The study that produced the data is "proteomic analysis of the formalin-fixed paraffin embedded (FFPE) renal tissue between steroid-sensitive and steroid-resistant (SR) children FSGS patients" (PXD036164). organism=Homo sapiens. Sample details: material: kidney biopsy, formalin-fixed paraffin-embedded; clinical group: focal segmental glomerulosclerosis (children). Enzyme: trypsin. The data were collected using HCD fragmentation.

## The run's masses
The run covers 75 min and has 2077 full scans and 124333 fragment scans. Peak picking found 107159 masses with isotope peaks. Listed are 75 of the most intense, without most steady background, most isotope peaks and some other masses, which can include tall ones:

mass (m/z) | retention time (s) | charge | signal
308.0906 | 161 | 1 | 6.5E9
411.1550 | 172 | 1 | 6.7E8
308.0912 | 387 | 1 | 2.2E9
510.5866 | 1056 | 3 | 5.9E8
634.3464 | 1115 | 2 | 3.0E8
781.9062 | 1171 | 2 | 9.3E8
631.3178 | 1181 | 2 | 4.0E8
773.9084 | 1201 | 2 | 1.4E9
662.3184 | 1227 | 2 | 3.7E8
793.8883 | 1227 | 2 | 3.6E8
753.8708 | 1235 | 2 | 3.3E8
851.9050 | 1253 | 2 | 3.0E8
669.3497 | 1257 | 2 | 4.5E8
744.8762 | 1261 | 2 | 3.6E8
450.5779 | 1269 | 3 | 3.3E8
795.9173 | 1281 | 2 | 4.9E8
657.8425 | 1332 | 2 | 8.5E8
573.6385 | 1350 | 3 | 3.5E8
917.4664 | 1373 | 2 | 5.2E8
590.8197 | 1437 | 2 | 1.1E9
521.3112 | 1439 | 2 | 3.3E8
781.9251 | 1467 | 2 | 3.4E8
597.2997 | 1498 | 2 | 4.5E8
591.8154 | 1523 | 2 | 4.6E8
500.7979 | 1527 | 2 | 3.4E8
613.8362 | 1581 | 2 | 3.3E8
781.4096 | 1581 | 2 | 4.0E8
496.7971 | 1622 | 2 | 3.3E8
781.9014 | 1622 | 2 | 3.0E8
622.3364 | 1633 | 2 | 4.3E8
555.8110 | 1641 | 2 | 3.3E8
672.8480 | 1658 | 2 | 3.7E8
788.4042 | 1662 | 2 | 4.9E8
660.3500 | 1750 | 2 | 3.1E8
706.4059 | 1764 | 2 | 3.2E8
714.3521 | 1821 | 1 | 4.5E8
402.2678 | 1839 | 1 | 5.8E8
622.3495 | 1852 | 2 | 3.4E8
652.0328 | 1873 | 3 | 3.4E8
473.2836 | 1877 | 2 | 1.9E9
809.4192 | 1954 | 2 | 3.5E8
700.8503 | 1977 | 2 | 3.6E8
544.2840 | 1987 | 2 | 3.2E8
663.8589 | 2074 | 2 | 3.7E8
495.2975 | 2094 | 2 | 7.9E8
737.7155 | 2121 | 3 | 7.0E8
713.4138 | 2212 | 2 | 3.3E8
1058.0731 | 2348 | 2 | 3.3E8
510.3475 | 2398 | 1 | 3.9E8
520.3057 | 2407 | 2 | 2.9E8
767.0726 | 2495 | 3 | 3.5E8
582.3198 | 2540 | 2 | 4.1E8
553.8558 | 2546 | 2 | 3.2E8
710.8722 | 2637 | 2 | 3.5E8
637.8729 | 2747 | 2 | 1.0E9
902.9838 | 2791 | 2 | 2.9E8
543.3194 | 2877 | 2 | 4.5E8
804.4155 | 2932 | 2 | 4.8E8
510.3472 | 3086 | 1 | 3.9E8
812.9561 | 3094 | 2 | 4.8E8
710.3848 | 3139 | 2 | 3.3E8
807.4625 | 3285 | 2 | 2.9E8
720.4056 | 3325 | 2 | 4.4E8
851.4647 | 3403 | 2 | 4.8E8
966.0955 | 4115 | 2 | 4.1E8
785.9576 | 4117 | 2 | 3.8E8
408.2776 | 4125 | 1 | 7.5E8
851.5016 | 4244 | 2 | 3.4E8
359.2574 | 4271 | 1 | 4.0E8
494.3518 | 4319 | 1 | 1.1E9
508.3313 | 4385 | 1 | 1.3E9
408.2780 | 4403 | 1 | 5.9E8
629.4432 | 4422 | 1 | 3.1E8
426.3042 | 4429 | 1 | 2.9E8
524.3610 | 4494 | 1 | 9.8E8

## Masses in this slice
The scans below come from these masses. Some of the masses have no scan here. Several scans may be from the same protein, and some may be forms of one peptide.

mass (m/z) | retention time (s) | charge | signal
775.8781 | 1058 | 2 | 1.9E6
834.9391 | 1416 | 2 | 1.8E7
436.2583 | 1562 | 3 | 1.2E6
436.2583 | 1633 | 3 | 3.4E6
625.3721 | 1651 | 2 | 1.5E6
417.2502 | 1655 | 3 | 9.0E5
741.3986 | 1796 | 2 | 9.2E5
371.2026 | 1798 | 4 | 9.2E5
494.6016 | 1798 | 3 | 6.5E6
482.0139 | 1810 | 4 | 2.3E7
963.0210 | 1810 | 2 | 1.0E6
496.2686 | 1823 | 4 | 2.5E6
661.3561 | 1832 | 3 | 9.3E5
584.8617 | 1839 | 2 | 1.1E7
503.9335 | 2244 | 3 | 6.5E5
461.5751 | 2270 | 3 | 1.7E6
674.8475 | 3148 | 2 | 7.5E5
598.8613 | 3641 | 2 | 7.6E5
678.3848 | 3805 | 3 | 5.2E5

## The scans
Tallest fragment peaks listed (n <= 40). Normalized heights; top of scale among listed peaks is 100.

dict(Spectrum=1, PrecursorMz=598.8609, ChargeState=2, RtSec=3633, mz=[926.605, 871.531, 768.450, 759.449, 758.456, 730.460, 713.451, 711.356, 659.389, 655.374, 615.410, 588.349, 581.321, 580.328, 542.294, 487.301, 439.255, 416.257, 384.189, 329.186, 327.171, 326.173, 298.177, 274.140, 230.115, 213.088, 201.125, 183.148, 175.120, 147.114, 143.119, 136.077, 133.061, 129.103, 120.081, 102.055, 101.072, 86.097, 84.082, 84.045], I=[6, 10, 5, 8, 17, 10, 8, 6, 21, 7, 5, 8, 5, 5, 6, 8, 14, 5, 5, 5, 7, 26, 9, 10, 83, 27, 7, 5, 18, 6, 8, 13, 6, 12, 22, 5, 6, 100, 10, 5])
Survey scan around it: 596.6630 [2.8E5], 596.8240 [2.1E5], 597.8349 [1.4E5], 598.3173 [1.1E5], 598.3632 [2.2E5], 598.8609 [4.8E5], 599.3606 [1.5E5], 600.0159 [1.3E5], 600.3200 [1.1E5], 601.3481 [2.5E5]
Top hit: [+27.9949]-SPILVATAVAAR [85%] / another sequence or form [15%]
Source protein: ATP-dependent RNA helicase DDX3X (DDX3X, O00571) (or a close relative)
Fragment annotation: Imm-L/I 86.097, y1+ 175.120, b2+ 213.088, a3+ 298.177, b3+ 326.173, y4+ 416.257, b4+ 439.255, y5+ 487.301, y6+ 588.349, y7+ 659.389, y8+ 758.456, y9+ 871.531

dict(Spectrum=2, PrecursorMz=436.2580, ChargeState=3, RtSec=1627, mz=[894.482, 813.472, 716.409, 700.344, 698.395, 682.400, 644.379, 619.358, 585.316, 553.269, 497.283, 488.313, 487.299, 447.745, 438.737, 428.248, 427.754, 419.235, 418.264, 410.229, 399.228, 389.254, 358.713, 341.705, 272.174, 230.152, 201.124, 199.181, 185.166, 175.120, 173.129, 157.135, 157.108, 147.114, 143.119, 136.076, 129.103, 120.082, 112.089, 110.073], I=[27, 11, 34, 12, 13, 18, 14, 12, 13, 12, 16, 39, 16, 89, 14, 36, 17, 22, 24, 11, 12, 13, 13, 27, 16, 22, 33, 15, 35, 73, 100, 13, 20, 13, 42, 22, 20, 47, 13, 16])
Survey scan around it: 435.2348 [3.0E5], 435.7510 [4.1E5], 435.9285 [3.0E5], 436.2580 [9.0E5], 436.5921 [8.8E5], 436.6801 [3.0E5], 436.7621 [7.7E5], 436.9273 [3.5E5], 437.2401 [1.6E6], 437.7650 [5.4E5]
Top hit: SLLVPDH[+57.0215]VITR [75%] / another sequence or form [25%]
Source protein: Adenylate kinase 4, mitochondrial (AK4, P27144), if the peptide is right
Fragment annotation: Imm-H 110.073, Imm-R-NH3 112.089, y1-H2O+ 157.108, a2+ 173.129, y1+ 175.120, b2+ 201.124, y5++ 341.705, y3+ 389.254, b7++ 410.229, y7-H2O++ 438.737, y7++ 447.745, y4+ 488.313, y8++ 497.283, y5+ 682.400, y7+ 894.482

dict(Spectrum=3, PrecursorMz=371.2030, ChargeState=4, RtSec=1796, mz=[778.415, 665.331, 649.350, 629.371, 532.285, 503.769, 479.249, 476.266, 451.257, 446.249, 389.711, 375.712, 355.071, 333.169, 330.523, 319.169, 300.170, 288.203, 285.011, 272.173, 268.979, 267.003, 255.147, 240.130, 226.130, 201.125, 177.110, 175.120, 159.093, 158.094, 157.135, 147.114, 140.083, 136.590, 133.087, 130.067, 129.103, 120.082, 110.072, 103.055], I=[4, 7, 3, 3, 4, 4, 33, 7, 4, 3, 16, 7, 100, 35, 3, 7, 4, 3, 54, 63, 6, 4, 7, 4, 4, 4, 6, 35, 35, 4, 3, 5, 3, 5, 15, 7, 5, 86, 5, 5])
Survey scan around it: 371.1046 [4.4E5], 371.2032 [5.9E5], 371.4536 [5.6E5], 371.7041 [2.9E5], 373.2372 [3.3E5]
Top hit: RGQHWLLDGFPR [99%]
Source protein: Adenylate kinase 4, mitochondrial (AK4, P27144)
Fragment annotation: Imm-H 110.072, Imm-F 120.082, y2++ 136.590, y1-NH3+ 158.094, Imm-W 159.093, y1+ 175.120, b4++ 240.130, y2-NH3+ 255.147, y2+ 272.173, internal-WL 300.170, b5++ 333.169, b6++ 389.711, b7++ 446.249, a4+ 451.257, y4+ 476.266, b4+ 479.249, b8++ 503.769, b5+ 665.331, b6+ 778.415

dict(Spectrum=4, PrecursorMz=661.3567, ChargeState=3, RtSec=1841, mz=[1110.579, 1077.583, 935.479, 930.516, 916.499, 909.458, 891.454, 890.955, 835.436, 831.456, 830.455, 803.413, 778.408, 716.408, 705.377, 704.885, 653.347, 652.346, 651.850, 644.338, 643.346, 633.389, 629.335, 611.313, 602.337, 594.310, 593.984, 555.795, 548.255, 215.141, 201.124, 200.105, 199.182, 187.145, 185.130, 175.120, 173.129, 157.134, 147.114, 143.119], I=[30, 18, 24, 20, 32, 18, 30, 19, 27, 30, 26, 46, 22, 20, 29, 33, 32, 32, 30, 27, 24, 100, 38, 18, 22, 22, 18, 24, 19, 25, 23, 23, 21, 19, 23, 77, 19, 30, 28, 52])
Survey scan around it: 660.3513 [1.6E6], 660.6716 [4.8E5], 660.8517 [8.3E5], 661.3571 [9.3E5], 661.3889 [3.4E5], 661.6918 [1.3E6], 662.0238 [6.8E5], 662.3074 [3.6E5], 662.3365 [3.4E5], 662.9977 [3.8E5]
Top hit: IAQNFGLQH[+57.0215]LSSGHFLR [90%]
Source protein: Adenylate kinase 4, mitochondrial (AK4, P27144)
Fragment annotation: a2+ 157.134, y1+ 175.120, b2+ 185.130, y9++ 555.795, y10-NH3++ 611.313, y12++ 704.885, y13++ 778.408, y7+ 803.413, y14++ 835.436, y15-NH3++ 890.955, y15-NH3++ 13C 891.454, y8+ 916.499, y9+ 1110.579

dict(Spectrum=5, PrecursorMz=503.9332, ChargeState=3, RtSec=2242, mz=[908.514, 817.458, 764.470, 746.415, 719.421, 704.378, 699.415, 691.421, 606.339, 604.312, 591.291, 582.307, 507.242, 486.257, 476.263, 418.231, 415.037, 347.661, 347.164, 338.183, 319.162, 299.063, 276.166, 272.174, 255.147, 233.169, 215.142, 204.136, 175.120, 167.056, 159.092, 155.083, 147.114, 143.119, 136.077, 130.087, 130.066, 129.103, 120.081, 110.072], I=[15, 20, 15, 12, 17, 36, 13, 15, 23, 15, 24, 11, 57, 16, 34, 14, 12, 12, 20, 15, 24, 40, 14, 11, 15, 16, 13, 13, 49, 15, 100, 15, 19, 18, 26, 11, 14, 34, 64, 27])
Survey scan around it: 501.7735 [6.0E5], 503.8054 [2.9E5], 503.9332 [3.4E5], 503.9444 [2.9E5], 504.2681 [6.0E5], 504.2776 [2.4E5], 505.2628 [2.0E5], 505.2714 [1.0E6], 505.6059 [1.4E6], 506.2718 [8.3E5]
Against scan 3, this peptide measures about 27.99 Da heavier. Recurring here: scan 3's y1+, y2+ and y4+. Shifted by that mass, divided by the ion's charge: scan 3's b4+ to 507.242, b5++ to 347.164.
Top hit: [+27.9949]-RGQHWLLDGFPR [80%] / another sequence or form [20%]
Source protein: Adenylate kinase 4, mitochondrial (AK4, P27144), if the peptide is right
Fragment annotation: Imm-H 110.072, Imm-F 120.081, Imm-W 159.092, y1+ 175.120, y2-NH3+ 255.147, y2+ 272.174, b5++ 347.164, y4+ 476.263, b4+ 507.242, y5+ 591.291, y6+ 704.378, y7+ 817.458

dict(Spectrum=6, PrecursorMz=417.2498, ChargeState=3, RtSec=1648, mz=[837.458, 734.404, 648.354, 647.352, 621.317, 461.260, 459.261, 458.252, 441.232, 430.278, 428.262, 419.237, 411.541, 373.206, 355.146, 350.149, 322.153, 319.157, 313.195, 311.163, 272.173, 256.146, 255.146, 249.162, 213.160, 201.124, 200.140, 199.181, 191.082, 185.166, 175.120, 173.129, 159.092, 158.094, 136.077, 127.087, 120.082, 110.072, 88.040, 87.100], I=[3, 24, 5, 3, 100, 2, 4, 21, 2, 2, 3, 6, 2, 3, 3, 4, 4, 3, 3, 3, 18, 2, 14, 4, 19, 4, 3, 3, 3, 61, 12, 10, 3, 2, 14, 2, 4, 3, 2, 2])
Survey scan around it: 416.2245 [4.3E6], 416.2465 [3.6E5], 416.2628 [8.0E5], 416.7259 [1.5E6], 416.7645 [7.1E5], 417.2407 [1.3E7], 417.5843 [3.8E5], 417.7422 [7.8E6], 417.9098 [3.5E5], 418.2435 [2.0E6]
Top hit: SLLVPDHVITR [90%]
Source protein: Adenylate kinase 4, mitochondrial (AK4, P27144)
Fragment annotation: Imm-D 88.040, Imm-H 110.072, y1-NH3+ 158.094, a2+ 173.129, y1+ 175.120, b2+ 201.124, y5++ 313.195, y7++ 419.237, y7+ 837.458

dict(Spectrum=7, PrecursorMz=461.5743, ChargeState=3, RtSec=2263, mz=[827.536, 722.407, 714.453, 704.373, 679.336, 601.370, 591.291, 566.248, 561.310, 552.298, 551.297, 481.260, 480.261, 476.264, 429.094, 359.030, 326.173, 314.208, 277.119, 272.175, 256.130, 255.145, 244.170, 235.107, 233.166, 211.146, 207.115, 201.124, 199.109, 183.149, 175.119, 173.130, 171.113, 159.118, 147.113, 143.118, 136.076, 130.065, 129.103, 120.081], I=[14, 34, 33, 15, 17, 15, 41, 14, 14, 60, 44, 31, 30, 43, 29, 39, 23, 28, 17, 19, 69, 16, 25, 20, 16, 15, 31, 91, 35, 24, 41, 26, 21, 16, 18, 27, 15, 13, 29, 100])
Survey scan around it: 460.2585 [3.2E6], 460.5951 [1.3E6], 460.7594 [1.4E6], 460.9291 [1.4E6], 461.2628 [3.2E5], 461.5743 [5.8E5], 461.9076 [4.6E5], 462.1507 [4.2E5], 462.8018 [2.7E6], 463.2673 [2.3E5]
Top hit: GQH[+57.0215]WLLDGFPR [50%] / [+57.0215]-GQHWLLDGFPR [20%] / another sequence or form [30%]
Source protein: Adenylate kinase 4, mitochondrial (AK4, P27144), if the peptide is right
Fragment annotation (top candidate): Imm-F 120.081, y1+ 175.119, y2-NH3+ 255.145, y2+ 272.175, y4+ 476.264, b4+ 566.248, y5+ 591.291, b5+ 679.336, y6+ 704.373

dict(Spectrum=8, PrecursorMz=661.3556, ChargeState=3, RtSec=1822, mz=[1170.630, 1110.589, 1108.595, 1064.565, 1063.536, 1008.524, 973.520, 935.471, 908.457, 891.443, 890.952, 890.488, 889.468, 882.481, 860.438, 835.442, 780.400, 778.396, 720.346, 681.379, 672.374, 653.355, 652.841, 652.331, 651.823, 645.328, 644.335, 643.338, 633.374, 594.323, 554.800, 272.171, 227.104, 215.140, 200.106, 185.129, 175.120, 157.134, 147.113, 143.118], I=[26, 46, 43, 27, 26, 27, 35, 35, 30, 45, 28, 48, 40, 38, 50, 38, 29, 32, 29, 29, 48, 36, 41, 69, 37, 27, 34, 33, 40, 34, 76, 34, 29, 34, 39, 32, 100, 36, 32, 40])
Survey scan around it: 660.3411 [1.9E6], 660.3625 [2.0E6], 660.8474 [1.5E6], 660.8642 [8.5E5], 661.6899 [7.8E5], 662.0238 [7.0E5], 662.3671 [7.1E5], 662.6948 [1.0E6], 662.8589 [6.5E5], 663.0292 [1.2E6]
Top hit: IAQNFGLQHLSSGH[+57.0215]FLR [35%] / another sequence or form [65%]
Source protein: Adenylate kinase 4, mitochondrial (AK4, P27144), if the peptide is right
Fragment annotation: a2+ 157.134, y1+ 175.120, b2+ 185.129, y13++ 778.396, y14++ 835.442, y7+ 860.438, y15-NH3++ 890.952, y8+ 973.520, y9+ 1110.589

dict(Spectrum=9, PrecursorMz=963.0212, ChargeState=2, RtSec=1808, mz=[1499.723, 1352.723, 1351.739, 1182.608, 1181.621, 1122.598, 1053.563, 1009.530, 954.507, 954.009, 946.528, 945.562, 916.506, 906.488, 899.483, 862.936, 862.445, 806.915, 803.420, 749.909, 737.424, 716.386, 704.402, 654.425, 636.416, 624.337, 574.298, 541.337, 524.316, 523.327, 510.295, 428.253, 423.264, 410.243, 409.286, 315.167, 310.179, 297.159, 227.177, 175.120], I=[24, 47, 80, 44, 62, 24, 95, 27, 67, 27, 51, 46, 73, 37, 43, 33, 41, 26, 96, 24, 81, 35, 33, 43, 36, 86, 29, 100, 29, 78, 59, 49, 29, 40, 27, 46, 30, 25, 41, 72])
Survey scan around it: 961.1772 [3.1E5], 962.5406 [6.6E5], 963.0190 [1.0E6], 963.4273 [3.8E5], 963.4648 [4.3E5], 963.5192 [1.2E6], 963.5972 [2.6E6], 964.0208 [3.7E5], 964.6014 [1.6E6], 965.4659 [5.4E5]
Against scan 4, this peptide measures about 57.02 Da lighter. The peaks in common include that scan's y1+, y7+ and y8+. Shifted by that mass, divided by the ion's charge: that scan's y9+ to 1053.563, y13++ to 749.909, y14++ to 806.915.
Top hit: IAQNFGLQHLSSGHFLR [99%]
Source protein: Adenylate kinase 4, mitochondrial (AK4, P27144)
Fragment annotation: y1+ 175.120, b5+ 574.298, y6+ 716.386, y13++ 749.909, y7+ 803.420, y14++ 806.915, y15-NH3++ 862.445, y8-NH3+ 899.483, y8+ 916.506, precursor-H2O++ 954.009, precursor-NH3++ 954.507, b9+ 1009.530, y9+ 1053.563, b10+ 1122.598, y10+ 1181.621, y12+ 1351.739

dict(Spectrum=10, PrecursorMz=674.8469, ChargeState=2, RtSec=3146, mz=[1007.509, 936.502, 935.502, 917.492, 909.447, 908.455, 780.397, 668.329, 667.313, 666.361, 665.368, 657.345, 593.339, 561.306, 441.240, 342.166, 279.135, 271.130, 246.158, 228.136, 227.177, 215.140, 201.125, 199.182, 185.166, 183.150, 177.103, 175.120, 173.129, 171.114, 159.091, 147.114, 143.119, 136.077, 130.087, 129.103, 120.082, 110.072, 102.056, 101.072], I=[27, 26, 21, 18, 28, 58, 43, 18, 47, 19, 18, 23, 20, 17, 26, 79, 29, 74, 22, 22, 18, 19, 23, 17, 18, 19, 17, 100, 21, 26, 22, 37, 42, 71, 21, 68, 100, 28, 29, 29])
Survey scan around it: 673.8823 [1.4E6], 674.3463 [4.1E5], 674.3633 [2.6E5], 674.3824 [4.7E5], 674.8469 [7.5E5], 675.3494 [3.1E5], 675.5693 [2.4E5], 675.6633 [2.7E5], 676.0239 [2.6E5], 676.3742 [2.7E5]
Top hit: [+27.9949]-ELAVQIYEEAR [90%]
Source protein: ATP-dependent RNA helicase DDX3X (DDX3X, O00571) (or a close relative)
Fragment annotation: Imm-Q 101.072, Imm-E 102.056, Imm-Y 136.077, internal-AV-CO 143.119, internal-AV 171.114, y1+ 175.120, internal-VQ 228.136, y2+ 246.158, b2+ 271.130, b3+ 342.166, b4+ 441.240, b6-NH3+ 665.368, y5+ 667.313, y6+ 780.397, y7+ 908.455, y8+ 1007.509

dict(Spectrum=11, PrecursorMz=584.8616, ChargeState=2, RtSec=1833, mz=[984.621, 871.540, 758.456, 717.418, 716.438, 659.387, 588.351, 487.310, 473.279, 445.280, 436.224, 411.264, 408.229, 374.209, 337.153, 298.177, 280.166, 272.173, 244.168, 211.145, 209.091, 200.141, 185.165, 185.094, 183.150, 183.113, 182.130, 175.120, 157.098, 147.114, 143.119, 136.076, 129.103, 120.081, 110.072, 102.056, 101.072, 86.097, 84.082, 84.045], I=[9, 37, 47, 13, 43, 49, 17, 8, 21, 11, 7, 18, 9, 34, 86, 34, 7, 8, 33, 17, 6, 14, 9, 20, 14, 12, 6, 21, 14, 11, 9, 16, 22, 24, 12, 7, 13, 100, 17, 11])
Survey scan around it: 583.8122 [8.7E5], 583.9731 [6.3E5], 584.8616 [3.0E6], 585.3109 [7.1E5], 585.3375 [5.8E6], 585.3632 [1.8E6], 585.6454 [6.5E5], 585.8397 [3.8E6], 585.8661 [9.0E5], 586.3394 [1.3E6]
Relative to scan 1, this peptide measures about 28.00 Da lighter. The peaks in common include that scan's y1+, y6+, y7+, y8+ and y9+. Moved by the same mass: scan 1's b2+ to 185.094, b3+ to 298.177, b4+ to 411.264.
Top hit: SPILVATAVAAR [99%]
Source protein: ATP-dependent RNA helicase DDX3X (DDX3X, O00571) (or a close relative)
Fragment annotation: Imm-L/I 86.097, a2+ 157.098, y1+ 175.120, internal-PI-CO 183.150, b2+ 185.094, internal-PI 211.145, b3-H2O+ 280.166, b3+ 298.177, b4+ 411.264, y6+ 588.351, y7+ 659.387, y8+ 758.456, y9+ 871.540, y10+ 984.621

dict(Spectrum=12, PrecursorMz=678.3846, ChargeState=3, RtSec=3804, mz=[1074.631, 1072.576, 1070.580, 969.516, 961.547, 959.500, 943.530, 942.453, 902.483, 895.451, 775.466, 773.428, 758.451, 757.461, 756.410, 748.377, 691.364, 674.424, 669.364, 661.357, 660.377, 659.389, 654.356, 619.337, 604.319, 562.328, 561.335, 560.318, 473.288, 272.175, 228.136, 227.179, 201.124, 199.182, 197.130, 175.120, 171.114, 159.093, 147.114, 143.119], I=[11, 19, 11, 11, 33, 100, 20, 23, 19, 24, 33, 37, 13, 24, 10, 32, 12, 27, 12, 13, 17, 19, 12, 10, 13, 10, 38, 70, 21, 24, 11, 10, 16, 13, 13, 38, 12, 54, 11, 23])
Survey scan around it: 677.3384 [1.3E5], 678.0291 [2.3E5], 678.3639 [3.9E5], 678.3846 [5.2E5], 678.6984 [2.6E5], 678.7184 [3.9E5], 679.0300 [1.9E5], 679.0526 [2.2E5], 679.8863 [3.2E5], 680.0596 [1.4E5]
Top hit: SK[+14.0157]FALITWIGENVSGLQR [80%] / another sequence or form [20%]
Source protein: Coactosin-like protein (COTL1, Q14019), if the peptide is right
Fragment annotation: internal-IG-CO 143.119, Imm-W 159.093, internal-IG 171.114, y1+ 175.120, y4+ 473.288, y5+ 560.318, b5+ 561.335, y6+ 659.389, b6+ 674.424, y7-NH3+ 756.410, b7-H2O+ 757.461, b7-NH3+ 758.451, y7+ 773.428, b7+ 775.466, y8+ 902.483, y9-NH3+ 942.453, b8-H2O+ 943.530, y9+ 959.500, b8+ 961.547, y10+ 1072.576, b9+ 1074.631

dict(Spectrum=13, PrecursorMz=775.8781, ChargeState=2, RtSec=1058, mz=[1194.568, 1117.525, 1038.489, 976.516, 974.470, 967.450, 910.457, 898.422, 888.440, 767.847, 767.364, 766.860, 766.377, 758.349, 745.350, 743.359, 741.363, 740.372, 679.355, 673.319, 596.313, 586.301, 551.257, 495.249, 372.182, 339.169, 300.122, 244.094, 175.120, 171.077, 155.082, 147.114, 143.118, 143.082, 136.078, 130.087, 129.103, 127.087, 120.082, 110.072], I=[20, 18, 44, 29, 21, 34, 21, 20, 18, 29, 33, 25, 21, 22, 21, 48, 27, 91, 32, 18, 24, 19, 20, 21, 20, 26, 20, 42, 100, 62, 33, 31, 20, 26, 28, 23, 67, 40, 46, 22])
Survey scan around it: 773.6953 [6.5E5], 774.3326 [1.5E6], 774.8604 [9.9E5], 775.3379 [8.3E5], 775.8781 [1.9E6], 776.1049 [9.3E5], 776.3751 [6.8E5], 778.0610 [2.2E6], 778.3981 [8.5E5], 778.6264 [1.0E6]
Top hit: ENIK[+27.9949]ASTEVGEM[+15.9949]AK [40%] / another sequence or form [60%]
Source protein: Adenylate kinase 4, mitochondrial (AK4, P27144), if the peptide is right
Fragment annotation: y1-H2O+ 129.103, y1-NH3+ 130.087, y1+ 147.114, b2+ 244.094, b3-H2O+ 339.169, y5+ 551.257, precursor-H2O++ 766.860, precursor-NH3++ 767.364, y9+ 967.450, y10+ 1038.489, y11+ 1194.568

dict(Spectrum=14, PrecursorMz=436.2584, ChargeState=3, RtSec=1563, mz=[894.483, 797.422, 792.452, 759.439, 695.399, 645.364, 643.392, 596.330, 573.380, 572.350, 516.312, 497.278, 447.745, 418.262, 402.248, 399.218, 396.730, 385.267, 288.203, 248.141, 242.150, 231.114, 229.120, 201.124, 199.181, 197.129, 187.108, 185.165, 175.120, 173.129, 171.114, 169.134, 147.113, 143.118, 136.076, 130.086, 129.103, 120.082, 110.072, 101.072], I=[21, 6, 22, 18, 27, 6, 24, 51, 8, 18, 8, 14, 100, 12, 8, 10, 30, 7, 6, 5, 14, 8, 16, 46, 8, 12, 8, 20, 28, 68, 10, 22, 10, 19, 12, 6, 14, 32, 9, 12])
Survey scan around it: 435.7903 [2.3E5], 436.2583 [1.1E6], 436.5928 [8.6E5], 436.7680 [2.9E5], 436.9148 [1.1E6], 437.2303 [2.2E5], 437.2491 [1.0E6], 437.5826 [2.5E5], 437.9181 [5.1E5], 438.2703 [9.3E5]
Compared with scan 6, the neutral mass is about 57.03 Da heavier. Recurring here: scan 6's b2+ and y1+. Moved by the same mass, divided by the ion's charge: that scan's y7+ to 894.483, y7++ to 447.745.
Top hit: SLLVPDH[+57.0215]VITR [60%] / SLLVPD[+57.0215]HVITR [10%] / another sequence or form [30%]
Source protein: Adenylate kinase 4, mitochondrial (AK4, P27144), if the peptide is right
Fragment annotation (top candidate): Imm-H 110.072, a2+ 173.129, y1+ 175.120, b2+ 201.124, y6++ 399.218, y7++ 447.745, y8++ 497.278, y6+ 797.422, y7+ 894.483

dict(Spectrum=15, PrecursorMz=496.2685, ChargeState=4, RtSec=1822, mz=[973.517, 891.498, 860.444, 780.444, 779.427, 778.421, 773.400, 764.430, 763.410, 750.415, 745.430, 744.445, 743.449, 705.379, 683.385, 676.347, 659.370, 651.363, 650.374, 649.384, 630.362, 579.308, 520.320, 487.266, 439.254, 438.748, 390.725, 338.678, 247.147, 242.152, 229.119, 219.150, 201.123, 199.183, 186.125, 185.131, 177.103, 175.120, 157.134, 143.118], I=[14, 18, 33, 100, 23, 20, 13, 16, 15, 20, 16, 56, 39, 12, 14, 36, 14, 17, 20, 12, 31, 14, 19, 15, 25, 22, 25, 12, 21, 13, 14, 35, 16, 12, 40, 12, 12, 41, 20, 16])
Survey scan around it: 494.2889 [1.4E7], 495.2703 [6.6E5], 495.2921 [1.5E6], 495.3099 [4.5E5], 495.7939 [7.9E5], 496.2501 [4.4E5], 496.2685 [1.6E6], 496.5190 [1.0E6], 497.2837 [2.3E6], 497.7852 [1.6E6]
Top hit: IAQNFGLQHLSSGH[+57.0215]FLR [35%] / another sequence or form [65%]
Source protein: Adenylate kinase 4, mitochondrial (AK4, P27144), if the peptide is right
Fragment annotation: a2+ 157.134, y1+ 175.120, b2+ 185.131, y8++ 487.266, y6+ 773.400, y13++ 778.421, y7+ 860.444, y8+ 973.517

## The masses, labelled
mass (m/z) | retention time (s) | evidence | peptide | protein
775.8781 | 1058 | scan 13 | ENIK[+27.9949]ASTEVGEM[+15.9949]AK (only a guess) | AK4, if the peptide is right
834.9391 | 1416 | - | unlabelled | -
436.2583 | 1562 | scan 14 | SLLVPDH[+57.0215]VITR (uncertain) | AK4, if the peptide is right
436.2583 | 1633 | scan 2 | SLLVPDH[+57.0215]VITR (uncertain) | AK4, if the peptide is right
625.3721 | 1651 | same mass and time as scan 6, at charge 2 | SLLVPDHVITR | AK4
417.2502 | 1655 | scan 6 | SLLVPDHVITR | AK4
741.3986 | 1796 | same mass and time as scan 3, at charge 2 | RGQHWLLDGFPR | AK4
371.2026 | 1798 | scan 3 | RGQHWLLDGFPR | AK4
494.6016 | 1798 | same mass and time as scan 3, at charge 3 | RGQHWLLDGFPR | AK4
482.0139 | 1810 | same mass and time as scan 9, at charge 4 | IAQNFGLQHLSSGHFLR | AK4
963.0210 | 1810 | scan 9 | IAQNFGLQHLSSGHFLR | AK4
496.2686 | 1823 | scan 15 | IAQNFGLQHLSSGH[+57.0215]FLR (only a guess) | AK4, if the peptide is right
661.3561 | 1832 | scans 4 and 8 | IAQNFGLQH[+57.0215]LSSGHFLR | AK4
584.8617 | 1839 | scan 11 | SPILVATAVAAR | DDX3X (or a close relative)
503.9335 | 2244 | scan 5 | [+27.9949]-RGQHWLLDGFPR (uncertain) | AK4, if the peptide is right
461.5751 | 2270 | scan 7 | GQH[+57.0215]WLLDGFPR (only a guess) | AK4, if the peptide is right
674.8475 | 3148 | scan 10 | [+27.9949]-ELAVQIYEEAR | DDX3X (or a close relative)
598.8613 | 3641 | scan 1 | [+27.9949]-SPILVATAVAAR | DDX3X (or a close relative)
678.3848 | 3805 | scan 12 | SK[+14.0157]FALITWIGENVSGLQR (uncertain) | COTL1, if the peptide is right

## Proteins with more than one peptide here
- Scans 1, 10 and 11: 2 peptides of ATP-dependent RNA helicase DDX3X (DDX3X, O00571). These scans cover residues 277-287 and 492-503 of its 662 residues. Each could also come from a close relative.
- Scans 3, 4, 6 and 9: 3 peptides of Adenylate kinase 4, mitochondrial (AK4, P27144). These scans cover residues 25-41, 61-71 and 81-92 of its 223 residues. Scans 2, 5, 7, 8, 13, 14 and 15 may belong here too.